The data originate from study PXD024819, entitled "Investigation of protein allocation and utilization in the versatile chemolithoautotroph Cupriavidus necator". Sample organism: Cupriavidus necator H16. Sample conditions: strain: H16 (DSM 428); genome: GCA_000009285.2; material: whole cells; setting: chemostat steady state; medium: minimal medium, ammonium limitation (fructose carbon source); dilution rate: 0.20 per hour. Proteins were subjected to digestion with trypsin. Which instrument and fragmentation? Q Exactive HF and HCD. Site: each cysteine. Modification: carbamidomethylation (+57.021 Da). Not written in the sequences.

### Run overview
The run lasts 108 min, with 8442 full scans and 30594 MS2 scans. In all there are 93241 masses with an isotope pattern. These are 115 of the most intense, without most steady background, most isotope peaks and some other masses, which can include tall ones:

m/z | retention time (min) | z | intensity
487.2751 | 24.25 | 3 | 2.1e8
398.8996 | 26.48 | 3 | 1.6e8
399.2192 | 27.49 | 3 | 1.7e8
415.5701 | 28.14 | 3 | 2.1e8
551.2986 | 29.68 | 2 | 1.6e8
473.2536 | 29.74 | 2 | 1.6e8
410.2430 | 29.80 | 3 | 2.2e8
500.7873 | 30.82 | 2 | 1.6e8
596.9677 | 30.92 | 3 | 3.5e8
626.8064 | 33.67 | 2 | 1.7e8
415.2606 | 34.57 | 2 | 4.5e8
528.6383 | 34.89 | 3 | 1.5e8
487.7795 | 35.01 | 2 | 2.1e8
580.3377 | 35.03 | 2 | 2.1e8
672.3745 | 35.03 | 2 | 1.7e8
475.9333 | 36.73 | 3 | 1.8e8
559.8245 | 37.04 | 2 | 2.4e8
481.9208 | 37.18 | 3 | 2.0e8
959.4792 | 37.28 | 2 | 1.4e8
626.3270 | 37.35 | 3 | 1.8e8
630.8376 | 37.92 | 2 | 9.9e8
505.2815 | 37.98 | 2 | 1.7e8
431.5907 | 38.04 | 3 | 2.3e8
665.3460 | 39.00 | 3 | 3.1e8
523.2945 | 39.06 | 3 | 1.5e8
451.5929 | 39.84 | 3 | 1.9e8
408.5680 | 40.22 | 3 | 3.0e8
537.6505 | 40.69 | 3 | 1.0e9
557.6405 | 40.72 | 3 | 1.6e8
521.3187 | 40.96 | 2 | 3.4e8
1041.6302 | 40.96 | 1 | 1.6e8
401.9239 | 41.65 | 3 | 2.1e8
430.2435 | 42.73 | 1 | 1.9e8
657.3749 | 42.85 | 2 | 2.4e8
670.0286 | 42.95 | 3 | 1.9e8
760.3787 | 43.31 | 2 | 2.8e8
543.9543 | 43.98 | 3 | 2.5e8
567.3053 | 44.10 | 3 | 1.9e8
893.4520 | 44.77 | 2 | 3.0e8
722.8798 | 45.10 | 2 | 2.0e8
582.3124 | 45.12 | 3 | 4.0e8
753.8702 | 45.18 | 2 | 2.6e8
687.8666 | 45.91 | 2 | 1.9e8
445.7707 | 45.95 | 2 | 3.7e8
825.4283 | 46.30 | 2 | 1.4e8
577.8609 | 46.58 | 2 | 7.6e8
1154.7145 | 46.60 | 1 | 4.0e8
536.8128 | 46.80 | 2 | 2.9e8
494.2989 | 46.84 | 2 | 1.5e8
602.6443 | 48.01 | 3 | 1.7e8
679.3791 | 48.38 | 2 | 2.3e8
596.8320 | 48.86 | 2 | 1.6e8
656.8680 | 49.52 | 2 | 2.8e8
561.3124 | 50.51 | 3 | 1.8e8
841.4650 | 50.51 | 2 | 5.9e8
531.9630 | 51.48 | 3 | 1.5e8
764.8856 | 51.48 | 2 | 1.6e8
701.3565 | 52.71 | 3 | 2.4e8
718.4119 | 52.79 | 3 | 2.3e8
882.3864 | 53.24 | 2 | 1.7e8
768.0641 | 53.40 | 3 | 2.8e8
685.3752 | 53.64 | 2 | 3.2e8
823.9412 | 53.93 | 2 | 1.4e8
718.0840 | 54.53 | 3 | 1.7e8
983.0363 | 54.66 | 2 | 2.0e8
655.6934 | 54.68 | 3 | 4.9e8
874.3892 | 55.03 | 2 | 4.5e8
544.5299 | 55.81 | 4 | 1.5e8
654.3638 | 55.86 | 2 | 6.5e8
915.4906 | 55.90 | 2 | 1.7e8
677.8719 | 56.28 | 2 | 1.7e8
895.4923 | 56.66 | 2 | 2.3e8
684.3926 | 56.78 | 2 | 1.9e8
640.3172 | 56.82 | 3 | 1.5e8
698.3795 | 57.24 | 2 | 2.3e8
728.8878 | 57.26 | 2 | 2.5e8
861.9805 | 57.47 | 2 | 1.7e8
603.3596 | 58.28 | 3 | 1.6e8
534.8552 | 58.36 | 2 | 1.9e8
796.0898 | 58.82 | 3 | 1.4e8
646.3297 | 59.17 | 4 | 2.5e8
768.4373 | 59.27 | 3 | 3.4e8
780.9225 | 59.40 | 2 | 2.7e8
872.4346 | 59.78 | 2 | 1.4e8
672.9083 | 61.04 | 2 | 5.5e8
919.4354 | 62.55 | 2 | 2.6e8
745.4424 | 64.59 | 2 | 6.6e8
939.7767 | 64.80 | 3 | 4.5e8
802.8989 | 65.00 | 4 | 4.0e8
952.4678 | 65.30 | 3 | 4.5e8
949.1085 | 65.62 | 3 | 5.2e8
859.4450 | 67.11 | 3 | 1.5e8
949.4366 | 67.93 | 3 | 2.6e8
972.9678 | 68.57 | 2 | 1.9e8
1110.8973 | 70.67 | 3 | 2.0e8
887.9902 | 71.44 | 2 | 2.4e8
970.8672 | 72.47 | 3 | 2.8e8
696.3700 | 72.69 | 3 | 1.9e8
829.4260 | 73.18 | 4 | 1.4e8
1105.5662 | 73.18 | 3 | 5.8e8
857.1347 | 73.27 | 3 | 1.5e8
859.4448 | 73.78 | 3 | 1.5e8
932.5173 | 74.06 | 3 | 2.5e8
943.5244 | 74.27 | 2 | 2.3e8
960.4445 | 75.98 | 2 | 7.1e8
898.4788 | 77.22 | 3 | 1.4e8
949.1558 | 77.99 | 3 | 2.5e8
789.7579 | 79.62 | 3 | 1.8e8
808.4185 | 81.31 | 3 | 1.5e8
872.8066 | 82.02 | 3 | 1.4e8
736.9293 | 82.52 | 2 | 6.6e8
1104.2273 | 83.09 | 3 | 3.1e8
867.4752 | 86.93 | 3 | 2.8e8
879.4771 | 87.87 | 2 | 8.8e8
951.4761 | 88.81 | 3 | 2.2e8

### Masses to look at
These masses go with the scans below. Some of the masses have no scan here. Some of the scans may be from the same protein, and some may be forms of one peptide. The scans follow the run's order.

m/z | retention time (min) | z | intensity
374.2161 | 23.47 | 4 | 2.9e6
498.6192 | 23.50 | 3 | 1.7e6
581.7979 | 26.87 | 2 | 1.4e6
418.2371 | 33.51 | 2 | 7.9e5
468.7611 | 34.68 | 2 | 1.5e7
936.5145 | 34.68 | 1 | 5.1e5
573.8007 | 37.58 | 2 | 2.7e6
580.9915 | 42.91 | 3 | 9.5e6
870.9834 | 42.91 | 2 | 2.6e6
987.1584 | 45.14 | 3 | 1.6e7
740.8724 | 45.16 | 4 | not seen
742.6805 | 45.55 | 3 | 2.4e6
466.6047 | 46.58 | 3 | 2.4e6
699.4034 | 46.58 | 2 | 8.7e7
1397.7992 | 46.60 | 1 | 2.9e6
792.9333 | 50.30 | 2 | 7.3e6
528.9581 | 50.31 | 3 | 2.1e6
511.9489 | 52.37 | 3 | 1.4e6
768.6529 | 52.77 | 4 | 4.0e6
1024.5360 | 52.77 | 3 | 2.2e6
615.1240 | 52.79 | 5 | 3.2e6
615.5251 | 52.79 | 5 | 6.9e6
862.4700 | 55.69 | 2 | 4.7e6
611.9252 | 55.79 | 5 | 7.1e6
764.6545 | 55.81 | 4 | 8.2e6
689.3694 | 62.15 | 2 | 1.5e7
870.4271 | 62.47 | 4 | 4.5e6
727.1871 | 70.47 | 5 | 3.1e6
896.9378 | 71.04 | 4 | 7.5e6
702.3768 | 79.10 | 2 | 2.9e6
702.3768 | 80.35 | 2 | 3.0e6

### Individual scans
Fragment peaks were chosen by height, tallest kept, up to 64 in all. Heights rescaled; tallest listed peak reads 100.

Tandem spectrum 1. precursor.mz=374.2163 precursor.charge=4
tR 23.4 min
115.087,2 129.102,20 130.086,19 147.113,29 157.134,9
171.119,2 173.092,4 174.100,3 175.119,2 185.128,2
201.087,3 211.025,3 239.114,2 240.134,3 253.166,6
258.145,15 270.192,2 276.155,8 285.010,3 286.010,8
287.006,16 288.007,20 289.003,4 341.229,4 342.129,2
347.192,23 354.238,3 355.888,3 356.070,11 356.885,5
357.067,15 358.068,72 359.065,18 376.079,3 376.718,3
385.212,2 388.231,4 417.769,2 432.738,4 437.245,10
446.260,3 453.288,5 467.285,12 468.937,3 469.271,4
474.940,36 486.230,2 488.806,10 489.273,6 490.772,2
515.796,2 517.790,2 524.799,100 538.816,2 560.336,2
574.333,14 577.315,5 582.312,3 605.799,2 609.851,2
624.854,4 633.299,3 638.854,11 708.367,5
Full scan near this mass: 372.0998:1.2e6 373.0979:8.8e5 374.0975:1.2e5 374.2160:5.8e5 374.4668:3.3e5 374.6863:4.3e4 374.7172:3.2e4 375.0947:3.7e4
Marked peaks:
  147.113 y_1 +K
  276.155 y_2 +E
  347.192 y_3 +A
  174.100 y_3 2+
  446.260 y_4 +V
  577.315 y_10 2+
  385.212 y_10 3+
  437.245 y_11 3+ +R
  474.940 y_12 3+ +L
  185.128 b_2 +AL
  341.229 b_3 +R
  171.119 b_3 2+
  354.238 b_6 2+ +PIR
  467.285 b_8 2+ +PE
  524.799 b_9 2+ +D
  574.333 b_10 2+ +V
  609.851 b_11 2+ +A
  129.102 y_1-H2O
  130.086 y_1-NH3
  258.145 y_2-H2O
  515.796 b_9-H2O 2+
  157.134 a_2
  173.092 internal AE-CO
  201.087 internal AE
  270.192 internal LR
  342.129 internal PED
  708.367 internal PIRPED
Peptide: ALRPIRPEDVAEK, confident, 99%

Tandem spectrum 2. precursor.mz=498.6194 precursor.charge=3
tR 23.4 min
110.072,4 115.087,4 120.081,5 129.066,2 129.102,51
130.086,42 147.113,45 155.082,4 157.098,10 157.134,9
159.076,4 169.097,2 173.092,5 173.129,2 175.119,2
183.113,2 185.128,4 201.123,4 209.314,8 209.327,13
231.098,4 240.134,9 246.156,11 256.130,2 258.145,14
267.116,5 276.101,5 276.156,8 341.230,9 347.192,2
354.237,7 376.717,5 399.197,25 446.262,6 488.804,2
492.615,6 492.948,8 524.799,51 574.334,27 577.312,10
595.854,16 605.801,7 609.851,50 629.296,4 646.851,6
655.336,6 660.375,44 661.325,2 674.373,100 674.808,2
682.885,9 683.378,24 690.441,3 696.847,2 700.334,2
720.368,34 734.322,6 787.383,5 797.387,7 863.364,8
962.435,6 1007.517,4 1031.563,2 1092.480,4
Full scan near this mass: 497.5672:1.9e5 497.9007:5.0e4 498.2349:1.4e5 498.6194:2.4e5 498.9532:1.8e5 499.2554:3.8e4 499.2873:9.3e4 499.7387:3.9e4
The same neutral mass as scan 1, at another charge and at about the same time. Shared peaks include that scan's b_9 2+, b_10 2+, b_11 2+, y_1, y_2, y_3, y_4 and y_10 2+.
Marked peaks:
  147.113 y_1 +K
  276.156 y_2 +E
  347.192 y_3 +A
  446.262 y_4 +V
  787.383 y_7 +PED
  577.312 y_10 2+ +PIR
  185.128 b_2 +AL
  341.230 b_3 +R
  354.237 b_6 2+ +PIR
  524.799 b_9 2+ +PED
  574.334 b_10 2+ +V
  609.851 b_11 2+ +A
  674.373 b_12 2+ +E
  129.102 y_1-H2O
  130.086 y_1-NH3
  258.145 y_2-H2O
  646.851 y_11-NH3 2+
  690.441 b_6-NH3
  1031.563 b_9-NH3
  157.134 a_2
  492.615 precursor-H2O 3+
  492.948 precursor-NH3 3+
Peptide: ALRPIRPEDVAEK, confident, 99%

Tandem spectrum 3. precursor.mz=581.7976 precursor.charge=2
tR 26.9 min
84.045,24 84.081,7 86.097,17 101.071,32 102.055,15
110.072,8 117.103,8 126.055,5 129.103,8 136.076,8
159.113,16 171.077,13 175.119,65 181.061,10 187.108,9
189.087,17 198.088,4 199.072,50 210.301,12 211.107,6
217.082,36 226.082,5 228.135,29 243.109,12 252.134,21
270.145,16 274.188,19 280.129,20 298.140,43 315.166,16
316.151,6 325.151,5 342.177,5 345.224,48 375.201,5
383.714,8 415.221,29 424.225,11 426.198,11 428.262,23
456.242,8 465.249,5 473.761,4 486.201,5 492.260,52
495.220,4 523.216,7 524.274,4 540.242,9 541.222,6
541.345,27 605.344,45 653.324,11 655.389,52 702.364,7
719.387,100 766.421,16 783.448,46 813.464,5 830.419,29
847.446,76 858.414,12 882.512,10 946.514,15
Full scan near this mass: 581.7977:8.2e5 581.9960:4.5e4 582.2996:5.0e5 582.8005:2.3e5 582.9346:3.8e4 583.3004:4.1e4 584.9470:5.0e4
Marked peaks:
  175.119 y_1 +R
  274.188 y_2 +V
  345.224 y_3 +A
  492.260 y_4 +M[Oxidation]
  605.344 y_5 +L
  719.387 y_6 +N
  847.446 y_7 +Q
  424.225 y_7 2+
  946.514 y_8 +V
  473.761 y_8 2+
  217.082 b_2 +ES
  316.151 b_3 +V
  428.262 y_4-CH4SO
  541.345 y_5-CH4SO
  655.389 y_6-CH4SO
  702.364 y_6-NH3
  783.448 y_7-CH4SO
  830.419 y_7-NH3
  882.512 y_8-CH4SO
  465.249 y_8-NH3 2+
  199.072 b_2-H2O
  298.140 b_3-H2O
  426.198 b_4-H2O
  540.242 b_5-H2O
  541.222 b_5-NH3
  653.324 b_6-H2O
  102.055 a_1
  189.087 a_2
  159.113 internal SV-CO
  187.108 internal SV
  228.135 internal VQ
  243.109 internal QN
  315.166 internal SVQ
  342.177 internal VQN
  84.045 Imm-E-H2O
  86.097 Imm-L/I
  101.071 Imm-Q
Peptide: ESVQNLM[Oxidation]AVR, confident, 99%

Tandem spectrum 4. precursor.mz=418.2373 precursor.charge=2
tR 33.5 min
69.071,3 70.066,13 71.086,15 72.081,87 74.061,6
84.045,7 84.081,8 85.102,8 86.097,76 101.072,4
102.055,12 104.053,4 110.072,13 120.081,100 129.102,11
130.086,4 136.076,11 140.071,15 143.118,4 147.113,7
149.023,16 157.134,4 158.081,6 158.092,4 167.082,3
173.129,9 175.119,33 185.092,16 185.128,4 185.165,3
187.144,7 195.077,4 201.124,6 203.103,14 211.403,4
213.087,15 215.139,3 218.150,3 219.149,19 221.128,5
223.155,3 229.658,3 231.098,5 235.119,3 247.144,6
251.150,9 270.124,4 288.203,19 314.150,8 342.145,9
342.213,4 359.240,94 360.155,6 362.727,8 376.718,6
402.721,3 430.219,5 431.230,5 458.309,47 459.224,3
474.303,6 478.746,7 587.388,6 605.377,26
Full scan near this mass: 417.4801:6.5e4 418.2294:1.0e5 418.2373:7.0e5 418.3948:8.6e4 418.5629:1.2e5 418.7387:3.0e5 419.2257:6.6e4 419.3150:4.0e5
Marked peaks:
  175.119 y_1 +R
  288.203 y_2 +I
  359.240 y_3 +A
  458.309 y_4 +V
  229.658 y_4 2+
  605.377 y_5 +F
  231.098 b_2 +ET
  158.092 y_1-NH3
  342.213 y_3-NH3
  213.087 b_2-H2O
  360.155 b_3-H2O
  459.224 b_4-H2O
  102.055 a_1
  203.103 a_2
  157.134 internal AI-CO
  185.128 internal AI
  219.149 internal FV-CO
  247.144 internal FV
  72.081 Imm-V
  74.061 Imm-T
  84.045 Imm-E-H2O
  86.097 Imm-L/I
  120.081 Imm-F
Peptide: ETFVAIR, confident, 98%

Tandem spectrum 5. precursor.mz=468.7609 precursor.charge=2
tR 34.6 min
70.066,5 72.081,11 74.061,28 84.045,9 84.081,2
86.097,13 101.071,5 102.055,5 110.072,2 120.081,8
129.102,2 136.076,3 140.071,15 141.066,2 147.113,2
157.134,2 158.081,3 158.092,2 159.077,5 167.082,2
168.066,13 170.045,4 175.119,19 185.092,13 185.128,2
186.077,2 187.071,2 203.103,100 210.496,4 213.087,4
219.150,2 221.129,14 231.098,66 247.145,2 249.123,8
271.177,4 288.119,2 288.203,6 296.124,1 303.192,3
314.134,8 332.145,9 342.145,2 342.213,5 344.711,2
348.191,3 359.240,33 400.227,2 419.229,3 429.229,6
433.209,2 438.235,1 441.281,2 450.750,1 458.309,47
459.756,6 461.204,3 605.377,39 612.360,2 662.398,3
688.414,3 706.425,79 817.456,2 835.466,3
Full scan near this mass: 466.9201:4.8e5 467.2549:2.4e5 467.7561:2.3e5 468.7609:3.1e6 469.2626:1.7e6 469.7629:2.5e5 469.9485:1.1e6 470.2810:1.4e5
Compared with scan 4, this peptide measures about 101.05 Da heavier. Shared peaks include scan 4's y_1, y_2, y_3, y_4 and y_5. Moved by the same mass: that scan's b_2 to 332.145 (b_3 here).
Marked peaks:
  175.119 y_1 +R
  288.203 y_2 +I
  359.240 y_3 +A
  458.309 y_4 +V
  605.377 y_5 +F
  303.192 y_5 2+
  706.425 y_6 +T
  835.466 y_7 +E
  231.098 b_2 +TE
  332.145 b_3 +T
  158.092 y_1-NH3
  271.177 y_2-NH3
  342.213 y_3-NH3
  441.281 y_4-NH3
  688.414 y_6-H2O
  344.711 y_6-H2O 2+
  817.456 y_7-H2O
  213.087 b_2-H2O
  314.134 b_3-H2O
  461.204 b_4-H2O
  74.061 a_1
  203.103 a_2
  459.756 precursor-H2O 2+
  157.134 internal AI-CO
  185.128 internal AI
  219.150 internal FV-CO
  221.129 internal TF-CO
  247.145 internal FV
  249.123 internal TF
  348.191 internal TFV
  419.229 internal TFVA
  72.081 Imm-V
  84.045 Imm-E-H2O
  86.097 Imm-L/I
  102.055 Imm-E
  120.081 Imm-F
Peptide: TETFVAIR, confident, 99%

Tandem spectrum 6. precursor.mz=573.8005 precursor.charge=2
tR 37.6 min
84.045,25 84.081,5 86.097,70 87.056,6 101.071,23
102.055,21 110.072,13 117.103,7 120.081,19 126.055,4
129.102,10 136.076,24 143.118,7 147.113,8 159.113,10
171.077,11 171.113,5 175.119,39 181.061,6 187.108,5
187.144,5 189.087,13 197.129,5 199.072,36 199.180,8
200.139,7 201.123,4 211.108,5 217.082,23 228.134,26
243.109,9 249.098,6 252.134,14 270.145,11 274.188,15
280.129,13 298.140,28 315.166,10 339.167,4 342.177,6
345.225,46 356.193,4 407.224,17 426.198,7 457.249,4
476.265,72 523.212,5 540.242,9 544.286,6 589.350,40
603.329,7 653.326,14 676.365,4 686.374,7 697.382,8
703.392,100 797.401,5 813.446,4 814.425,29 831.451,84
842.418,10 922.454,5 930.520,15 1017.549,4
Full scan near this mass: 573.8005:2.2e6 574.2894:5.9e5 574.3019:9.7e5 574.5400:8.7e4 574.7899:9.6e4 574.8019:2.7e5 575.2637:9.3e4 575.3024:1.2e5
Relative to scan 3, the neutral mass is about 15.99 Da lighter. Recurring here: that scan's b_2, y_1, y_2 and y_3. Shifted by that mass: scan 3's y_4 to 476.265, y_5 to 589.350, y_6 to 703.392, y_7 to 831.451, y_8 to 930.520.
Marked peaks:
  175.119 y_1 +R
  274.188 y_2 +V
  345.225 y_3 +A
  476.265 y_4 +M
  589.350 y_5 +L
  703.392 y_6 +N
  831.451 y_7 +Q
  930.520 y_8 +V
  1017.549 y_9 +S
  217.082 b_2 +ES
  814.425 y_7-NH3
  457.249 y_8-NH3 2+
  199.072 b_2-H2O
  298.140 b_3-H2O
  426.198 b_4-H2O
  540.242 b_5-H2O
  653.326 b_6-H2O
  102.055 a_1
  189.087 a_2
  143.118 internal AV-CO
  159.113 internal SV-CO
  171.113 internal AV
  187.108 internal SV
  200.139 internal VQ-CO
  228.134 internal VQ
  243.109 internal QN
  315.166 internal SVQ
  342.177 internal VQN
  356.193 internal QNL
  84.045 Imm-E-H2O
  86.097 Imm-L/I
  87.056 Imm-N
  101.071 Imm-Q
Peptide: ESVQNLMAVR, confident, 99%

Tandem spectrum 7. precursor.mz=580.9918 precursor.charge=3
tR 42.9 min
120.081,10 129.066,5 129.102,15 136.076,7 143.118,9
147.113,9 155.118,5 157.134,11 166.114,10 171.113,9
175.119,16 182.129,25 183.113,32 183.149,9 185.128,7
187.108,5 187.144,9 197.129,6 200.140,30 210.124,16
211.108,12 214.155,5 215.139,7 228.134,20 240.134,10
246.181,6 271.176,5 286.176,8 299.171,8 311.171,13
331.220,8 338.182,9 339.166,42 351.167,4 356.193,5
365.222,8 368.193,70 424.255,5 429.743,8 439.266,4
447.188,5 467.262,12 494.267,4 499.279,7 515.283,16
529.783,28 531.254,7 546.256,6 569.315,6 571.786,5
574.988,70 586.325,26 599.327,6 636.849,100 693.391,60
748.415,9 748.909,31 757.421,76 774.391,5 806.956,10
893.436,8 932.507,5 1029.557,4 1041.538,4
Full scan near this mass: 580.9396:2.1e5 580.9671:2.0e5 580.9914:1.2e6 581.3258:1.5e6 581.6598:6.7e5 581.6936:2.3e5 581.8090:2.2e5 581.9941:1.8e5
Marked peaks:
  175.119 y_1 +R
  331.220 y_2 +R
  166.114 y_2 2+
  365.222 y_6 2+
  429.743 y_7 2+ +E
  494.267 y_8 2+ +E
  529.783 y_9 2+ +A
  586.325 y_10 2+ +I
  636.849 y_11 2+ +T
  693.391 y_12 2+ +I
  757.421 y_13 2+ +Q
  806.956 y_14 2+ +V
  228.134 b_2 +QV
  356.193 b_3 +Q
  599.327 y_5-NH3
  1041.538 y_9-NH3
  748.415 y_13-H2O 2+
  748.909 y_13-NH3 2+
  210.124 b_2-H2O
  211.108 b_2-NH3
  338.182 b_3-H2O
  339.166 b_3-NH3
  200.140 a_2
  574.988 precursor-H2O 3+
  143.118 internal LG-CO
  157.134 internal IA-CO
  171.113 internal LG
  185.128 internal IA
  187.144 internal IT-CO
  197.129 internal IT-H2O
  215.139 internal IT
  286.176 internal TIA
Peptide: QVQITIAEELGVERR, confident, 99%

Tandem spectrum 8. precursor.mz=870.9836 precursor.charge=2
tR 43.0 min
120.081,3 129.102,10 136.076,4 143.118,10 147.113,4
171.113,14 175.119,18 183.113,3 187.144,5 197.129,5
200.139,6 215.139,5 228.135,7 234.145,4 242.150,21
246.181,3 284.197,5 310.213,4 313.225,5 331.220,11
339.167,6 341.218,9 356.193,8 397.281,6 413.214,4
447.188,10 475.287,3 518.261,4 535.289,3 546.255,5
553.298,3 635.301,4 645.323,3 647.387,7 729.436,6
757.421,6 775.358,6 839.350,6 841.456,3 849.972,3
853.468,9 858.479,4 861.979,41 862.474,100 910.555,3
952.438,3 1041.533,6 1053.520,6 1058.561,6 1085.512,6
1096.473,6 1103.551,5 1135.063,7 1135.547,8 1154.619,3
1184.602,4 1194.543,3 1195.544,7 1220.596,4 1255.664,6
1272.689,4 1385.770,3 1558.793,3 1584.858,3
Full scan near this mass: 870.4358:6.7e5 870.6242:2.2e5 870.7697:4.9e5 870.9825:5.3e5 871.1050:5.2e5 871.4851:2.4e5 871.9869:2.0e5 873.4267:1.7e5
Same neutral mass as scan 7, in a different charge state and at about the same time. The peaks in common include scan 7's b_2, b_3, y_1, y_2 and y_13 2+.
Marked peaks:
  175.119 y_1 +R
  331.220 y_2 +R
  729.436 y_6
  858.479 y_7 +E
  1058.561 y_9 +AE
  1272.689 y_11 +TI
  1385.770 y_12 +I
  757.421 y_13 2+ +Q
  228.135 b_2 +QV
  356.193 b_3 +Q
  841.456 y_7-NH3
  1041.533 y_9-NH3
  1154.619 y_10-NH3
  1255.664 y_11-NH3
  339.167 b_3-NH3
  553.298 b_5-NH3
  200.139 a_2
  861.979 precursor-H2O 2+
  862.474 precursor-NH3 2+
  143.118 internal LG-CO
  171.113 internal LG
  187.144 internal IT-CO
  197.129 internal IT-H2O
  215.139 internal IT
  242.150 internal QI
  341.218 internal VQI
Peptide: QVQITIAEELGVERR, confident, 99%
Probable second peptide in the scan: PSFDVVCEANM[Oxidation]VEVK [z=2] - y_1 147.113, y_2 246.181, b_4 447.188, b_5 546.255, b_6 645.323, y_10 1194.543

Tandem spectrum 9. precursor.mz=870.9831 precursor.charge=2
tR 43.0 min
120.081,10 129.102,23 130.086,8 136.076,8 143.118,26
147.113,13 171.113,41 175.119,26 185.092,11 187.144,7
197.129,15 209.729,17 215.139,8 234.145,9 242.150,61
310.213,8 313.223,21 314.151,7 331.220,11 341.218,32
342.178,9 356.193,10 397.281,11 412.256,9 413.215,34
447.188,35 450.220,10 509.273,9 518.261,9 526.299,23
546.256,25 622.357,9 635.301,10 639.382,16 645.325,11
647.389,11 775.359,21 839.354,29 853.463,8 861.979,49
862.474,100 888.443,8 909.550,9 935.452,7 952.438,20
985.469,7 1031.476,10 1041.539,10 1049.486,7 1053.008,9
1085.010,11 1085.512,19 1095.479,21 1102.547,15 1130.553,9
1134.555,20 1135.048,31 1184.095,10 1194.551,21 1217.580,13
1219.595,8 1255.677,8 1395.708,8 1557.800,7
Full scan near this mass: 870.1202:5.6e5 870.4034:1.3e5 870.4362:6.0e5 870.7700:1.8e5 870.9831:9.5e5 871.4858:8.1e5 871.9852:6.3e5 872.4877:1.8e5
The same precursor as scan 8 and at about the same time. Recurring here: that scan's b_3, y_1 and y_2.
Marked peaks:
  175.119 y_1 +R
  331.220 y_2 +R
  356.193 b_3 +QVQ
  1041.539 y_9-NH3
  1255.677 y_11-NH3
  861.979 precursor-H2O 2+
  862.474 precursor-NH3 2+
Peptide: QVQITIAEELGVERR, tentative, 60%
Probable second peptide in the scan: PSFDVVCEANM[Oxidation]VEVK [z=2] - y_1 147.113, b_2 185.092, b_4 447.188, b_5 546.256, b_6 645.325, y_8 935.452, y_9 1095.479, y_10 1194.551

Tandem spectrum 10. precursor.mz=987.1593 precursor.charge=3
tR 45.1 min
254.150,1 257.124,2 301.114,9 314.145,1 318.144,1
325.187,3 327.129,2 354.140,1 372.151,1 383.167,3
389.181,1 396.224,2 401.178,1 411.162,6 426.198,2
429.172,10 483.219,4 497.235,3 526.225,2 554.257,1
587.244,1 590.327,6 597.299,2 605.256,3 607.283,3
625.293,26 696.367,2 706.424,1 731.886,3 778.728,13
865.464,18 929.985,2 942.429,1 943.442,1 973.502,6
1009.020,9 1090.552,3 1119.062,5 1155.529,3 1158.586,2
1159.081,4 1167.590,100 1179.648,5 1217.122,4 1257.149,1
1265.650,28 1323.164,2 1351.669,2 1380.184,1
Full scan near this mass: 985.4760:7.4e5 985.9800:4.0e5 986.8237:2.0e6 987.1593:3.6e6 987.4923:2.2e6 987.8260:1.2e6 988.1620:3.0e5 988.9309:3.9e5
Marked peaks:
  706.424 y_6
  1179.648 y_10
  590.327 y_10 2+
  696.367 y_12 2+ +PD
  731.886 y_13 2+ +A
  865.464 y_16 2+ +PGI
  929.985 y_17 2+ +E
  973.502 y_18 2+ +S
  1009.020 y_19 2+ +A
  1090.552 y_20 2+ +Y
  1119.062 y_21 2+ +G
  1167.590 y_22 2+ +P
  1217.122 y_23 2+ +V
  1265.650 y_24 2+ +P
  1323.164 y_25 2+ +D
  1351.669 y_26 2+ +G
  1380.184 y_27 2+ +G
  257.124 b_4
  314.145 b_5 +G
  429.172 b_6 +D
  526.225 b_7 +P
  625.293 b_8 +V
  942.429 b_11 +PGY
  1158.586 y_22-H2O 2+
  1159.081 y_22-NH3 2+
  411.162 b_6-H2O
  607.283 b_8-H2O
  401.178 a_6
  597.299 a_8
  254.150 internal VPG
  301.114 internal AGGD
  318.144 internal PGY
  327.129 internal GGDP
  389.181 internal PGYA
  605.256 internal PGYASE
Peptide: GAAGGDPVPGYASEPGIAPDSRTETFVAIR at M+1, confident, 99%

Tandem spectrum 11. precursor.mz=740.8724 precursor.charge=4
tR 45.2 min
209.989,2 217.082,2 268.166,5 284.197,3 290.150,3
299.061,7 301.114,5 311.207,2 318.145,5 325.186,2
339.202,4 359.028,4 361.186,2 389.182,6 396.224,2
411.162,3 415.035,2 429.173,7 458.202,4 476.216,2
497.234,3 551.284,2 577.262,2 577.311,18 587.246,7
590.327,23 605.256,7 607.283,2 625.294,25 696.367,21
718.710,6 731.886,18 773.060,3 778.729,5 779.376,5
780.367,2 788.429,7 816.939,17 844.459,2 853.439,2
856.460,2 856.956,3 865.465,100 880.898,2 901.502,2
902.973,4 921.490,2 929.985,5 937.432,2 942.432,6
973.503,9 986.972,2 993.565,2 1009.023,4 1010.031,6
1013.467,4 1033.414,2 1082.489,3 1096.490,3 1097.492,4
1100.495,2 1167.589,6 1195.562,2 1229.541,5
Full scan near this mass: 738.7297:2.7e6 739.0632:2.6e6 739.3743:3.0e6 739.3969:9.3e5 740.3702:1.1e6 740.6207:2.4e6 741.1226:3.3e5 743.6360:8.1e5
Marked peaks:
  590.327 y_10 2+
  696.367 y_12 2+ +PD
  731.886 y_13 2+ +A
  788.429 y_14 2+ +I
  816.939 y_15 2+ +G
  865.465 y_16 2+ +P
  577.311 y_16 3+
  929.985 y_17 2+ +E
  973.503 y_18 2+ +S
  1009.023 y_19 2+ +A
  1167.589 y_22 2+ +PGY
  778.729 y_22 3+
  429.173 b_6
  625.294 b_8 +PV
  779.376 b_10 +PG
  942.432 b_11 +Y
  1013.467 b_12 +A
  1100.495 b_13 +S
  1229.541 b_14 +E
  856.460 y_16-H2O 2+
  856.956 y_16-NH3 2+
  411.162 b_6-H2O
  607.283 b_8-H2O
  1082.489 b_13-H2O
  217.082 internal SE
  268.166 internal PGI
  284.197 internal VAI
  301.114 internal AGGD
  318.145 internal PGY
  339.202 internal PGIA
  389.182 internal PGYA
  476.216 internal PGYAS
  551.284 internal PGIAPD
  605.256 internal PGYASE
Peptide: GAAGGDPVPGYASEPGIAPDSRTETFVAIR at M+2, fairly confident, 90%

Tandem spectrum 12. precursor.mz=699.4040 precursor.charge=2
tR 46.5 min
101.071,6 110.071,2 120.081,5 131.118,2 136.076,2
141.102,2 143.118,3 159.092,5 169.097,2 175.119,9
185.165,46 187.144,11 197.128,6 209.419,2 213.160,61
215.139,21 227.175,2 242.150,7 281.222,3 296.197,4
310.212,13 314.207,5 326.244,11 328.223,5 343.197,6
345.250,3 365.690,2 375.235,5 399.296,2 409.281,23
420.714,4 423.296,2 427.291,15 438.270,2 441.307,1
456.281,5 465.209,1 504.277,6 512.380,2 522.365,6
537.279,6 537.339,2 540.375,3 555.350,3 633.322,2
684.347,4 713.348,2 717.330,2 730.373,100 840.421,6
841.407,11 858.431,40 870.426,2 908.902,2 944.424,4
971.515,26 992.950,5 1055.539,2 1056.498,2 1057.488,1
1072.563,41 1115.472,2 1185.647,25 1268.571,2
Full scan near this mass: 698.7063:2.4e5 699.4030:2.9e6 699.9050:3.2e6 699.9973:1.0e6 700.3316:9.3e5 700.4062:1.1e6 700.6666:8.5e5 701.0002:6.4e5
Marked peaks:
  175.119 y_1 +R
  375.235 y_3 +SI
  504.277 y_4 +E
  633.322 y_5 +E
  730.373 y_6 +P
  365.690 y_6 2+
  858.431 y_7 +Q
  971.515 y_8 +L
  1072.563 y_9 +T
  1185.647 y_10 +I
  213.160 b_2 +LV
  326.244 b_3 +I
  427.291 b_4 +T
  540.375 b_5 +L
  713.348 y_6-NH3
  840.421 y_7-H2O
  841.407 y_7-NH3
  420.714 y_7-H2O 2+
  1055.539 y_9-NH3
  409.281 b_4-H2O
  522.365 b_5-H2O
  185.165 a_2
  399.296 a_4
  512.380 a_5
  187.144 internal IT-CO
  197.128 internal IT-H2O
  215.139 internal IT
  242.150 internal LQ
  296.197 internal VIT-H2O
  310.212 internal ITL-H2O
  314.207 internal VIT
  328.223 internal ITL
  343.197 internal TLQ
  456.281 internal ITLQ
  101.071 Imm-Q
Peptide: LVITLQPEESIR, confident, 99%

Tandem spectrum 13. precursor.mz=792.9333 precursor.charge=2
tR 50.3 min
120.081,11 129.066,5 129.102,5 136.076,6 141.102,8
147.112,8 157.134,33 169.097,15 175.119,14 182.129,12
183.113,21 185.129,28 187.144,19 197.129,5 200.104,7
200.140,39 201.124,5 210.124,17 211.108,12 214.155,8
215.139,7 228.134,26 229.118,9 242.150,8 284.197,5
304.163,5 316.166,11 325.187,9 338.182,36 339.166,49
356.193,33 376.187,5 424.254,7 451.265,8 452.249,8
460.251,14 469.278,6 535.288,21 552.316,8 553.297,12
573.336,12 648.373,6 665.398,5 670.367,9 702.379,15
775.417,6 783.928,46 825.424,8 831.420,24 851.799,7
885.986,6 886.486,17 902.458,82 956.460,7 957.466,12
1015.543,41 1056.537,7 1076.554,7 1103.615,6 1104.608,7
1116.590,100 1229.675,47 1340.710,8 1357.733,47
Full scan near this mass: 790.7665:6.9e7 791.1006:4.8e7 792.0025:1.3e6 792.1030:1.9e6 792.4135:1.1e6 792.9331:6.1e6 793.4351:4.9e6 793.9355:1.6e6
Relative to scan 8, the neutral mass is about 156.10 Da lighter. Recurring here: scan 8's b_2, b_3 and y_1. Shifted by that mass: that scan's y_6 to 573.336 (y_5 here), y_7 to 702.379 (y_6 here), y_9 to 902.458 (y_8 here), y_11 to 1116.590 (y_10 here), y_12 to 1229.675 (y_11 here).
Marked peaks:
  175.119 y_1 +R
  304.163 y_2 +E
  460.251 y_4 +GV
  573.336 y_5 +L
  702.379 y_6 +E
  831.420 y_7 +E
  902.458 y_8 +A
  1015.543 y_9 +I
  1116.590 y_10 +T
  1229.675 y_11 +I
  1357.733 y_12 +Q
  228.134 b_2 +QV
  356.193 b_3 +Q
  469.278 b_4 +I
  1340.710 y_12-NH3
  670.367 y_12-H2O 2+
  210.124 b_2-H2O
  211.108 b_2-NH3
  338.182 b_3-H2O
  339.166 b_3-NH3
  451.265 b_4-H2O
  452.249 b_4-NH3
  552.316 b_5-H2O
  553.297 b_5-NH3
  665.398 b_6-H2O
  200.140 a_2
  783.928 precursor-H2O 2+
  157.134 internal IA-CO
  185.129 internal IA
  187.144 internal IT-CO
  197.129 internal IT-H2O
  201.124 internal VE-CO
  214.155 internal QI-CO
  215.139 internal IT
  229.118 internal VE
  242.150 internal QI
Peptide: QVQITIAEELGVER, confident, 99%

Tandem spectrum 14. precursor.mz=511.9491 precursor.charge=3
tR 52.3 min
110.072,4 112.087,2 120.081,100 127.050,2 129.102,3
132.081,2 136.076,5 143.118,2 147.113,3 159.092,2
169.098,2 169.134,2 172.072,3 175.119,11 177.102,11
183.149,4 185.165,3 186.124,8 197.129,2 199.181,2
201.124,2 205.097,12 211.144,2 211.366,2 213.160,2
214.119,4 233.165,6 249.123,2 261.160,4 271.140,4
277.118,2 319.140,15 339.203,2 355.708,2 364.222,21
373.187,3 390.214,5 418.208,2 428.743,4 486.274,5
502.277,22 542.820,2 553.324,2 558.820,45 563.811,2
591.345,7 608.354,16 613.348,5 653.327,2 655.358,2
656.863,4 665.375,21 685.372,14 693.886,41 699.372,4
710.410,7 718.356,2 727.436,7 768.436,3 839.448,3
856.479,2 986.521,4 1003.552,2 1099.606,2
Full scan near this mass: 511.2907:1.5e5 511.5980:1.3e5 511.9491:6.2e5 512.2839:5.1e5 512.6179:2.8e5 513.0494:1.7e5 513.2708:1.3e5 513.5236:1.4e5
Marked peaks:
  175.119 y_1 +R
  727.436 y_5
  364.222 y_5 2+
  856.479 y_6 +E
  428.743 y_6 2+
  1003.552 y_7 +F
  502.277 y_7 2+
  558.820 y_8 2+ +L
  608.354 y_9 2+ +V
  665.375 y_10 2+ +N
  693.886 y_11 2+ +G
  205.097 b_2 +FG
  319.140 b_3 +N
  418.208 b_4 +V
  710.410 y_5-NH3
  355.708 y_5-NH3 2+
  839.448 y_6-NH3
  986.521 y_7-NH3
  1099.606 y_8-NH3
  656.863 y_10-NH3 2+
  685.372 y_11-NH3 2+
  177.102 a_2
  390.214 a_4
  172.072 internal GN
  183.149 internal PL-CO
  185.165 internal VL-CO
  186.124 internal NV-CO
  211.144 internal PL
  213.160 internal VL
  214.119 internal NV
  233.165 internal LF-CO
  249.123 internal FE-CO
  261.160 internal LF
  271.140 internal GNV
  277.118 internal FE
  553.324 internal PLWR
  112.087 Imm-R-NH3
  120.081 Imm-F
  159.092 Imm-W
Peptide: FGNVLFEPLWRR, confident, 99%

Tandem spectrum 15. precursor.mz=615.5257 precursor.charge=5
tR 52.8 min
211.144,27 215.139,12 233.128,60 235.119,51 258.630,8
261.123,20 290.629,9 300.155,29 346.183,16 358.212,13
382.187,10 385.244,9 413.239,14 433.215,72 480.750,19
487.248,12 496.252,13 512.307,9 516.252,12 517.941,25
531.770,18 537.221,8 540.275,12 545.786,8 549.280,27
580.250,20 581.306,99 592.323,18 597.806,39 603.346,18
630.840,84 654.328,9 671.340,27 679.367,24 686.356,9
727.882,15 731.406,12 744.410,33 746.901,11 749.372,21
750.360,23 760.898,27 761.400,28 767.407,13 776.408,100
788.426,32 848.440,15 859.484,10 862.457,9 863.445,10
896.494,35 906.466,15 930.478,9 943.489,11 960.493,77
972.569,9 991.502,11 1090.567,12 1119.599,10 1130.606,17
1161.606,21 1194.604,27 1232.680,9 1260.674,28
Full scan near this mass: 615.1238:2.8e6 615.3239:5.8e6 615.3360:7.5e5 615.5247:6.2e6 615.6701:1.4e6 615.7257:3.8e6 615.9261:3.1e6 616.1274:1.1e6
Marked peaks:
  346.183 y_3 +GNR
  433.215 y_4 +S
  580.250 y_5 +M[Oxidation]
  290.629 y_5 2+
  750.360 y_7 +GI
  863.445 y_8 +L
  960.493 y_9 +P
  480.750 y_9 2+
  549.280 y_10 2+ +H
  1194.604 y_11 +P
  597.806 y_11 2+
  671.340 y_12 2+ +F
  727.882 y_13 2+ +L
  776.408 y_14 2+ +P
  517.941 y_14 3+
  906.466 y_16 2+ +PY
  300.155 b_3 +VAE
  413.239 b_4 +I
  512.307 b_5 +V
  1161.606 b_10
  581.306 b_10 2+
  1260.674 b_11 +V
  630.840 b_11 2+
  679.367 b_12 2+ +P
  760.898 b_13 2+ +Y
  516.252 y_5-CH4SO
  258.630 y_5-CH4SO 2+
  686.356 y_7-CH4SO
  896.494 y_9-CH4SO
  540.275 y_10-H2O 2+
  1130.606 y_11-CH4SO
  744.410 y_14-CH4SO 2+
  767.407 y_14-H2O 2+
  385.244 a_4
  1232.680 a_11
  211.144 internal PL
  233.128 internal PY-CO
  235.119 internal PH
  261.123 internal PY
  358.212 internal PLF
  382.187 internal FPH
  537.221 internal HFHD
  592.323 internal PLFPH
  761.400 b_13 2+ M+1
Peptide: VAEIVIHFHDVPYPLFPHPLGIM[Oxidation]SGNR at M+2, confident, 99%

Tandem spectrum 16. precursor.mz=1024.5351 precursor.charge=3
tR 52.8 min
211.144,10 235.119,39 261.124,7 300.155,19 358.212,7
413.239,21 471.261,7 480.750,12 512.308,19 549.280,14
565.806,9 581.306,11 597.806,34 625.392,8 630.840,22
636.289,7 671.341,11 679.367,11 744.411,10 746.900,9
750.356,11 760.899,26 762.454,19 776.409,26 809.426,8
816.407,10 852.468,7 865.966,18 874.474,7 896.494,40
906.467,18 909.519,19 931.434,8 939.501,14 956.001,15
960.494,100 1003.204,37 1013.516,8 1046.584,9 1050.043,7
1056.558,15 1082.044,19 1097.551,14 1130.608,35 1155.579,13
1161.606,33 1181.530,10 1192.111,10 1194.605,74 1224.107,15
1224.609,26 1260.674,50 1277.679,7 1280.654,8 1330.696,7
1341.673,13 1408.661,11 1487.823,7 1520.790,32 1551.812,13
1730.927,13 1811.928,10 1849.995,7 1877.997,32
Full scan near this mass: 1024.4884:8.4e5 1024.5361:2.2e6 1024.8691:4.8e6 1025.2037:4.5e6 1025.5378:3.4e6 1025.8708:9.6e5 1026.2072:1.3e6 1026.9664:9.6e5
Marked peaks:
  750.356 y_7
  960.494 y_9 +PL
  480.750 y_9 2+
  1097.551 y_10 +H
  549.280 y_10 2+
  1194.605 y_11 +P
  597.806 y_11 2+
  1341.673 y_12 +F
  671.341 y_12 2+
  1551.812 y_14 +PL
  776.409 y_14 2+
  1811.928 y_16 +PY
  906.467 y_16 2+
  956.001 y_17 2+ +V
  1013.516 y_18 2+ +D
  1082.044 y_19 2+ +H
  1155.579 y_20 2+ +F
  1224.107 y_21 2+ +H
  1280.654 y_22 2+ +I
  300.155 b_3 +VAE
  413.239 b_4 +I
  512.308 b_5 +V
  625.392 b_6 +I
  762.454 b_7 +H
  909.519 b_8 +F
  1046.584 b_9 +H
  1161.606 b_10 +D
  581.306 b_10 2+
  1260.674 b_11 +V
  630.840 b_11 2+
  679.367 b_12 2+ +P
  1520.790 b_13 +Y
  760.899 b_13 2+
  809.426 b_14 2+ +P
  1730.927 b_15 +L
  865.966 b_15 2+
  1877.997 b_16 +F
  939.501 b_16 2+
  1056.558 b_18 2+ +PH
  896.494 y_9-CH4SO
  1130.608 y_11-CH4SO
  565.806 y_11-CH4SO 2+
  1277.679 y_12-CH4SO
  744.411 y_14-CH4SO 2+
  1050.043 y_19-CH4SO 2+
  1192.111 y_21-CH4SO 2+
  1849.995 a_16
  1003.204 precursor-CH4SO 3+
  211.144 internal PL
  235.119 internal PH
  261.124 internal PY
  358.212 internal PLF
  471.261 internal PYPL
  1224.609 y_21 2+ M+1
Peptide: VAEIVIHFHDVPYPLFPHPLGIM[Oxidation]SGNR, confident, 99%

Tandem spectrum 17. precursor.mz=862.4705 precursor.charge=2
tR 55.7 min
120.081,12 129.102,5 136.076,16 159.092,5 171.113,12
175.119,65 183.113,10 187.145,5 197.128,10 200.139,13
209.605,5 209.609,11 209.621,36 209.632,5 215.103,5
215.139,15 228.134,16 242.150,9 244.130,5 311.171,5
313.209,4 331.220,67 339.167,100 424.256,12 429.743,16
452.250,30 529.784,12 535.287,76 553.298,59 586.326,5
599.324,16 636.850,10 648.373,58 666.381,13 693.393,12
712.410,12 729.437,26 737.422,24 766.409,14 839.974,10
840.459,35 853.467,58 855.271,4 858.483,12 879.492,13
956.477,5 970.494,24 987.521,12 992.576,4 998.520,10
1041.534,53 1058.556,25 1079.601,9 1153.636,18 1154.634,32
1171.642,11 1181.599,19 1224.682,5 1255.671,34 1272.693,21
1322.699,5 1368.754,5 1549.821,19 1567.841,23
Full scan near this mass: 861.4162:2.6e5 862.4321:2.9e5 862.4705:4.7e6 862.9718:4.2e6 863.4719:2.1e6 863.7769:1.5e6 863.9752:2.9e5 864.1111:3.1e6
Compared with scan 8, this peptide measures about 17.03 Da lighter. Recurring here: that scan's y_1, y_2, y_6, y_7, y_9 and y_11. Shifted by that mass: scan 8's b_3 to 339.167.
Marked peaks:
  175.119 y_1 +R
  331.220 y_2 +R
  729.437 y_6
  858.483 y_7 +E
  429.743 y_7 2+
  987.521 y_8 +E
  1058.556 y_9 +A
  529.784 y_9 2+
  1171.642 y_10 +I
  586.326 y_10 2+
  1272.693 y_11 +T
  636.850 y_11 2+
  693.393 y_12 2+ +I
  339.167 b_3 +[Gln->pyro-Glu]-QVQ
  452.250 b_4 +I
  553.298 b_5 +T
  666.381 b_6 +I
  737.422 b_7 +A
  1549.821 b_14
  313.209 y_2-H2O
  599.324 y_5-NH3
  712.410 y_6-NH3
  970.494 y_8-NH3
  1041.534 y_9-NH3
  1153.636 y_10-H2O
  1255.671 y_11-NH3
  1368.754 y_12-NH3
  535.287 b_5-H2O
  648.373 b_6-H2O
  766.409 b_14-H2O 2+
  183.113 a_2
  311.171 a_3
  424.256 a_4
  853.467 precursor-H2O 2+
  171.113 internal LG
  187.145 internal IT-CO
  197.128 internal IT-H2O
  200.139 internal VQ-CO
  215.139 internal IT
  228.134 internal VQ
  242.150 internal QI
Peptide: [Gln->pyro-Glu]-QVQITIAEELGVERR, confident, 99%

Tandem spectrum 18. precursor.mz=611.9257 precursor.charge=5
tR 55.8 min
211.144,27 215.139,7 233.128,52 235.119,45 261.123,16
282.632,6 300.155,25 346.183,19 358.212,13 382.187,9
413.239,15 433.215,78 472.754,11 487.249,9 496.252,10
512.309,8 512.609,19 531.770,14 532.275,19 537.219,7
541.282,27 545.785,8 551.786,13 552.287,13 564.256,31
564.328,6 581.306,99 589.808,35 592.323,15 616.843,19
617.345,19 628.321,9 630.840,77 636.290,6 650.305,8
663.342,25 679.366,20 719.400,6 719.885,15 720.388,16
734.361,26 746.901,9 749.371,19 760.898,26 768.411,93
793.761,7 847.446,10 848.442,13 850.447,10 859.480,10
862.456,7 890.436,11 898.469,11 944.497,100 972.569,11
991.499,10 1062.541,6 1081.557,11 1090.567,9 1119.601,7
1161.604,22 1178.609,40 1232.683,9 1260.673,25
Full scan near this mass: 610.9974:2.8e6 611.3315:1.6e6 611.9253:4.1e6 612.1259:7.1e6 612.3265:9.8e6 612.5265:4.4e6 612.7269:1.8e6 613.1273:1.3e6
Relative to scan 16, the neutral mass is about 15.99 Da lighter. Recurring here: that scan's b_4, b_5, b_10, b_10 2+, b_11, b_11 2+, b_12 2+ and b_13 2+. Moved by the same mass, divided by the ion's charge: that scan's y_7 to 734.361, y_9 to 944.497, y_9 2+ to 472.754, y_10 to 1081.557, y_10 2+ to 541.282.
Marked peaks:
  346.183 y_3 +GNR
  433.215 y_4 +S
  564.256 y_5 +M
  282.632 y_5 2+
  734.361 y_7 +GI
  847.446 y_8 +L
  944.497 y_9 +P
  472.754 y_9 2+
  1081.557 y_10 +H
  541.282 y_10 2+
  1178.609 y_11 +P
  589.808 y_11 2+
  663.342 y_12 2+ +F
  719.885 y_13 2+ +L
  768.411 y_14 2+ +P
  512.609 y_14 3+
  898.469 y_16 2+ +PY
  300.155 b_3 +VAE
  413.239 b_4 +I
  512.309 b_5 +V
  1161.604 b_10
  581.306 b_10 2+
  1260.673 b_11 +V
  630.840 b_11 2+
  679.366 b_12 2+ +P
  760.898 b_13 2+ +Y
  793.761 b_21 3+
  532.275 y_10-H2O 2+
  1232.683 a_11
  211.144 internal PL
  233.128 internal PY-CO
  235.119 internal PH
  261.123 internal PY
  358.212 internal PLF
  382.187 internal FPH
  537.219 internal HFHD
  592.323 internal PLFPH
  720.388 y_13 2+ M+1
Peptide: VAEIVIHFHDVPYPLFPHPLGIMSGNR, confident, 99%

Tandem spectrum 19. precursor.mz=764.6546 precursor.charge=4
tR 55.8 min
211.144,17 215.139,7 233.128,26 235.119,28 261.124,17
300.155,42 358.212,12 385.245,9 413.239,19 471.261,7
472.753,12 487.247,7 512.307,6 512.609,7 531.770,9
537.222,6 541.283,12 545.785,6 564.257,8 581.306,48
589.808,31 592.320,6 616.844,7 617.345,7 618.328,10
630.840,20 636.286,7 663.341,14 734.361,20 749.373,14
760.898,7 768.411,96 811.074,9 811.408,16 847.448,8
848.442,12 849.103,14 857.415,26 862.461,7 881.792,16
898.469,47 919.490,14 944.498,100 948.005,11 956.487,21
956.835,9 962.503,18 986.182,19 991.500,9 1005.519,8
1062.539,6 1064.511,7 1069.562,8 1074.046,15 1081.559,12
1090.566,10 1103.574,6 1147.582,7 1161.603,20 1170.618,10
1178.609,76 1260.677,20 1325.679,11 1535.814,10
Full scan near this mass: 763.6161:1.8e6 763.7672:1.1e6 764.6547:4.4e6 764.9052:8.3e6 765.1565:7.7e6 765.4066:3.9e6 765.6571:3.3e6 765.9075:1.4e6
Same neutral mass as scan 18, in a different charge state and at about the same time. Recurring here: scan 18's y_10, y_10 2+, y_11, y_11 2+, y_12 2+, y_14 2+, y_14 3+ and y_16 2+.
Marked peaks:
  564.257 y_5
  734.361 y_7 +GI
  847.448 y_8 +L
  944.498 y_9 +P
  472.753 y_9 2+
  1081.559 y_10 +H
  541.283 y_10 2+
  1178.609 y_11 +P
  589.808 y_11 2+
  1325.679 y_12 +F
  663.341 y_12 2+
  1535.814 y_14 +PL
  768.411 y_14 2+
  512.609 y_14 3+
  898.469 y_16 2+ +PY
  948.005 y_17 2+ +V
  1005.519 y_18 2+ +D
  1074.046 y_19 2+ +H
  1147.582 y_20 2+ +F
  811.074 y_21 3+ +H
  881.792 y_23 3+ +VI
  919.490 y_24 3+ +I
  962.503 y_25 3+ +E
  986.182 y_26 3+ +A
  300.155 b_3 +VAE
  413.239 b_4 +I
  512.307 b_5 +V
  1161.603 b_10
  581.306 b_10 2+
  1260.677 b_11 +V
  630.840 b_11 2+
  760.898 b_13 2+ +PY
  385.245 a_4
  211.144 internal PL
  233.128 internal PY-CO
  235.119 internal PH
  261.124 internal PY
  358.212 internal PLF
  471.261 internal PYPL
  537.222 internal HFHD
  592.320 internal PLFPH
  618.328 internal PYPLF
  811.408 y_21 3+ M+1
Peptide: VAEIVIHFHDVPYPLFPHPLGIMSGNR, confident, 99%
Probable second peptide in the scan: GDSVTLVGFGSFSAGK [z=2] - y_9 857.415, y_10 956.487, y_11 1069.562, y_12 1170.618

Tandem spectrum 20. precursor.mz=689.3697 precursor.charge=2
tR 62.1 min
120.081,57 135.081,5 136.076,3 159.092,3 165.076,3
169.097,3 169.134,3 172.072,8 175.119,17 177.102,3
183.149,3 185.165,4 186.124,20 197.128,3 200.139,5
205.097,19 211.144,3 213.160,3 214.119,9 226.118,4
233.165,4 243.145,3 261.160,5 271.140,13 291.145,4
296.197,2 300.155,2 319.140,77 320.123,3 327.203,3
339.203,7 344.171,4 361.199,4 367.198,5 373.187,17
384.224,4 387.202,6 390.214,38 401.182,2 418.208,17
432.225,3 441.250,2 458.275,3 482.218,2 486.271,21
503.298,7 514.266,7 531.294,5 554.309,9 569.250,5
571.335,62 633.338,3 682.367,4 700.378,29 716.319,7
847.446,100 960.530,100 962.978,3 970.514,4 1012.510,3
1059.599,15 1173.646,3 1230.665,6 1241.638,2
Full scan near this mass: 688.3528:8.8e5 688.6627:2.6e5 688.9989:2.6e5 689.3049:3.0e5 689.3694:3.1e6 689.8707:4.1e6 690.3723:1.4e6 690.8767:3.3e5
Relative to scan 14, the neutral mass is about 156.10 Da lighter. The peaks in common include that scan's b_2, b_3, b_4 and y_1. Moved by the same mass: that scan's y_5 to 571.335 (y_4 here), y_6 to 700.378 (y_5 here), y_7 to 847.446 (y_6 here).
Marked peaks:
  175.119 y_1 +R
  361.199 y_2 +W
  571.335 y_4 +PL
  700.378 y_5 +E
  847.446 y_6 +F
  960.530 y_7 +L
  1059.599 y_8 +V
  1173.646 y_9 +N
  1230.665 y_10 +G
  205.097 b_2 +FG
  319.140 b_3 +N
  418.208 b_4 +V
  531.294 b_5 +L
  344.171 y_2-NH3
  554.309 y_4-NH3
  682.367 y_5-H2O
  401.182 b_4-NH3
  514.266 b_5-NH3
  177.102 a_2
  291.145 a_3
  390.214 a_4
  503.298 a_5
  172.072 internal GN
  183.149 internal PL-CO
  185.165 internal VL-CO
  186.124 internal NV-CO
  211.144 internal PL
  213.160 internal VL
  214.119 internal NV
  233.165 internal LF-CO
  261.160 internal LF
  271.140 internal GNV
  327.203 internal NVL
  384.224 internal GNVL
  120.081 Imm-F
  159.092 Imm-W
Peptide: FGNVLFEPLWR, confident, 99%

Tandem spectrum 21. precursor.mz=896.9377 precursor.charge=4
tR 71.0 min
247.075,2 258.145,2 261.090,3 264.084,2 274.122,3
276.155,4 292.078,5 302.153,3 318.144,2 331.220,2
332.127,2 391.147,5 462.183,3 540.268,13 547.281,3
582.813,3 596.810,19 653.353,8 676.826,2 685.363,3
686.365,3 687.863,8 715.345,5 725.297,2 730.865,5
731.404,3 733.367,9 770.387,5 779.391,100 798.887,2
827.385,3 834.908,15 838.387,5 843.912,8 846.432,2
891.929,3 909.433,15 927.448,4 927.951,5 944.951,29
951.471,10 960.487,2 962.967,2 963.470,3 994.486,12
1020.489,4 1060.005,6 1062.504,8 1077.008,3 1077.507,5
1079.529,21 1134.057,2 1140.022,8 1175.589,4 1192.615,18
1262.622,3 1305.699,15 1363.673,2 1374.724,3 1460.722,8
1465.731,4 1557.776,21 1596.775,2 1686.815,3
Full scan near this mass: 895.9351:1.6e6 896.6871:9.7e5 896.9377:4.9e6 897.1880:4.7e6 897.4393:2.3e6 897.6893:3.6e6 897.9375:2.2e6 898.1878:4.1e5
Marked peaks:
  276.155 y_2 +EK
  547.281 y_4 +RD
  731.404 y_6 +AI
  846.432 y_7 +D
  1062.504 y_9 +SE
  1175.589 y_10 +L
  1262.622 y_11 +S
  1363.673 y_12 +T
  1460.722 y_13 +P
  730.865 y_13 2+
  1557.776 y_14 +P
  779.391 y_14 2+
  1686.815 y_15 +E
  843.912 y_15 2+
  909.433 y_16 2+ +M
  944.951 y_17 2+ +A
  994.486 y_18 2+ +V
  1060.005 y_19 2+ +M
  1140.022 y_20 2+ +C
  247.075 b_2 +DM
  725.297 b_6
  838.387 b_7 +L
  951.471 b_8 +L
  1079.529 b_9 +Q
  540.268 b_9 2+
  1192.615 b_10 +L
  596.810 b_10 2+
  1305.699 b_11 +L
  653.353 b_11 2+
  1465.731 b_12 +C
  733.367 b_12 2+
  1596.775 b_13 +M
  798.887 b_13 2+
  258.145 y_2-H2O
  770.387 y_14-H2O 2+
  834.908 y_15-H2O 2+
  318.144 a_3
  261.090 internal ME
  264.084 internal CM-CO
  274.122 internal LC
  292.078 internal CM
  302.153 internal MVA
  332.127 internal AME
  391.147 internal CMV
  462.183 internal CMVA
Peptide: DMVQNHLLQLLCMVAMEPPTSLSEDAIRDEK at M+1, confident, 99%

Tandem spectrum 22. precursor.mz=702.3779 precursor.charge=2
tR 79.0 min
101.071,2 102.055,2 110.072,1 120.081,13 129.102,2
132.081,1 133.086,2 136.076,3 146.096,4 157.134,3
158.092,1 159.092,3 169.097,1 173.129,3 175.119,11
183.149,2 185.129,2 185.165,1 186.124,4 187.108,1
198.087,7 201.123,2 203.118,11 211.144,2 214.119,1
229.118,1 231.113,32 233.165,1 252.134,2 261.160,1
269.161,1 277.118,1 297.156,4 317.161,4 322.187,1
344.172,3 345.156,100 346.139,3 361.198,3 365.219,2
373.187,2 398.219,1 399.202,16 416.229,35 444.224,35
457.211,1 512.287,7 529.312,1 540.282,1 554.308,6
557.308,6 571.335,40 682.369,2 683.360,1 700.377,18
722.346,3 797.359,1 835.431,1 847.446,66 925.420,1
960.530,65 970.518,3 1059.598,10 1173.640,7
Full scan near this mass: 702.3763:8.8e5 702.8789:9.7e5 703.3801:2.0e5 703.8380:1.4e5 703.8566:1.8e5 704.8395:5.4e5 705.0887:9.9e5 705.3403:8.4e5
Compared with scan 20, this peptide measures about 26.02 Da heavier. Recurring here: that scan's y_1, y_2, y_4, y_5, y_6, y_7, y_8 and y_9. Shifted by that mass: scan 20's b_2 to 231.113, b_3 to 345.156, b_4 to 444.224, b_5 to 557.308.
Marked peaks:
  175.119 y_1 +R
  361.198 y_2 +W
  571.335 y_4 +PL
  700.377 y_5 +E
  847.446 y_6 +F
  960.530 y_7 +L
  1059.598 y_8 +V
  1173.640 y_9 +N
  231.113 b_2 +[Delta:H(2)C(2)]-FG
  345.156 b_3 +N
  444.224 b_4 +V
  557.308 b_5 +L
  158.092 y_1-NH3
  344.172 y_2-NH3
  554.308 y_4-NH3
  682.369 y_5-H2O
  540.282 b_5-NH3
  146.096 a_1
  203.118 a_2
  317.161 a_3
  416.229 a_4
  529.312 a_5
  183.149 internal PL-CO
  186.124 internal NV-CO
  211.144 internal PL
  214.119 internal NV
  233.165 internal LF-CO
  261.160 internal LF
  277.118 internal FE
  102.055 Imm-E
  120.081 Imm-F
  159.092 Imm-W
Peptide: [Delta:H(2)C(2)]-FGNVLFEPLWR, fairly confident, 90%

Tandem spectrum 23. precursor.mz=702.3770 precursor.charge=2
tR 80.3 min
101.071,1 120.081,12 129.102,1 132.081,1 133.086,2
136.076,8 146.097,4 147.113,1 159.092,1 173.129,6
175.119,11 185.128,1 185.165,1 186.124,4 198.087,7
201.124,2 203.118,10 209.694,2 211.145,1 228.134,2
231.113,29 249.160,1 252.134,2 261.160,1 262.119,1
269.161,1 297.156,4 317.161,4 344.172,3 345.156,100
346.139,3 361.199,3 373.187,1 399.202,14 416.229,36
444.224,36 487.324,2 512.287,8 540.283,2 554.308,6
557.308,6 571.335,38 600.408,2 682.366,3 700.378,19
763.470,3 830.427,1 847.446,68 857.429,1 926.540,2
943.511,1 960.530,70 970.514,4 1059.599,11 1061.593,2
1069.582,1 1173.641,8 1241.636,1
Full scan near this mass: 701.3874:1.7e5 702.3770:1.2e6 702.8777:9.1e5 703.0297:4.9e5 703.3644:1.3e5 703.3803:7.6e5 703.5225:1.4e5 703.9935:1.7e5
Same precursor as scan 22. Shared peaks include scan 22's y_1, y_2, y_4, y_5, y_6, y_7, y_8 and y_9.
Marked peaks:
  175.119 y_1 +R
  361.199 y_2 +W
  571.335 y_4 +PL
  700.378 y_5 +E
  847.446 y_6 +F
  960.530 y_7 +L
  1059.599 y_8 +V
  1173.641 y_9 +N
  231.113 b_2 +[Delta:H(2)C(2)]-FG
  345.156 b_3 +N
  444.224 b_4 +V
  557.308 b_5 +L
  344.172 y_2-NH3
  554.308 y_4-NH3
  682.366 y_5-H2O
  830.427 y_6-NH3
  943.511 y_7-NH3
  540.283 b_5-NH3
  146.097 a_1
  203.118 a_2
  317.161 a_3
  416.229 a_4
  211.145 internal PL
  261.160 internal LF
  120.081 Imm-F
  159.092 Imm-W
Peptide: [Delta:H(2)C(2)]-FGNVLFEPLWR, fairly confident, 90%

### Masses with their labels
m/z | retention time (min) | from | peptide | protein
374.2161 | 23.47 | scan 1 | ALRPIRPEDVAEK | zwf2
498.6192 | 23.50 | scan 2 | ALRPIRPEDVAEK | zwf2
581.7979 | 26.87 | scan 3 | ESVQNLM[Oxidation]AVR | zwf2
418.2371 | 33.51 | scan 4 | ETFVAIR | zwf2
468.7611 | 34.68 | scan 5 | TETFVAIR | zwf2
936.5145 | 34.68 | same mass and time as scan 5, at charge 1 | TETFVAIR | zwf2
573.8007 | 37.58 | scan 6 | ESVQNLMAVR | zwf2
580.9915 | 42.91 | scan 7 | QVQITIAEELGVERR | zwf2
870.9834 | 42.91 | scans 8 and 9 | QVQITIAEELGVERR | zwf2
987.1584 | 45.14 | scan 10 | GAAGGDPVPGYASEPGIAPDSRTETFVAIR at M+1 | zwf2
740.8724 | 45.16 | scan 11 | GAAGGDPVPGYASEPGIAPDSRTETFVAIR at M+2 | zwf2
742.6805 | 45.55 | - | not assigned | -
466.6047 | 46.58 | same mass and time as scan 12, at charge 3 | LVITLQPEESIR | zwf2
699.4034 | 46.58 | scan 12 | LVITLQPEESIR | zwf2
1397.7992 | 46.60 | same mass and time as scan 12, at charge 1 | LVITLQPEESIR | zwf2
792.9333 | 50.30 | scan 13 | QVQITIAEELGVER | zwf2
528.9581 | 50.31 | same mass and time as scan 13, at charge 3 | QVQITIAEELGVER | zwf2
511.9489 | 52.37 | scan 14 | FGNVLFEPLWRR | zwf2
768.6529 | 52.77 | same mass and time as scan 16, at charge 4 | VAEIVIHFHDVPYPLFPHPLGIM[Oxidation]SGNR | zwf2
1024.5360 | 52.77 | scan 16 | VAEIVIHFHDVPYPLFPHPLGIM[Oxidation]SGNR | zwf2
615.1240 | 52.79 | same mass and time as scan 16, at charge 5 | VAEIVIHFHDVPYPLFPHPLGIM[Oxidation]SGNR | zwf2
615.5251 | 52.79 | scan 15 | VAEIVIHFHDVPYPLFPHPLGIM[Oxidation]SGNR at M+2 | zwf2
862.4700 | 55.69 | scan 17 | [Gln->pyro-Glu]-QVQITIAEELGVERR | zwf2
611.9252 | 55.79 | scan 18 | VAEIVIHFHDVPYPLFPHPLGIMSGNR | zwf2
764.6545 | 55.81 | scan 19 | VAEIVIHFHDVPYPLFPHPLGIMSGNR | zwf2
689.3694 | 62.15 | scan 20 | FGNVLFEPLWR | zwf2
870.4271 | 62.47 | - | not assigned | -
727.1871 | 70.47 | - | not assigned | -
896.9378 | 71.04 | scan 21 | DMVQNHLLQLLCMVAMEPPTSLSEDAIRDEK at M+1 | zwf2
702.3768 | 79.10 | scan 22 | [Delta:H(2)C(2)]-FGNVLFEPLWR | zwf2
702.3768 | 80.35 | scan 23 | [Delta:H(2)C(2)]-FGNVLFEPLWR | zwf2

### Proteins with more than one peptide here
- Scans 1, 2, 3, 4, 5, 6, 7, 8, 10, 11, 12, 13, 14, 15, 16, 17, 18, 19, 20, 21, 22 and 23: 12 peptides of Glucose-6-phosphate 1-dehydrogenase (zwf2, Q0K136). These scans cover residues 191-212, 217-231, 243-273, 279-291, 300-329 and 354-392 of its 498 residues. Scan 9 may belong here too.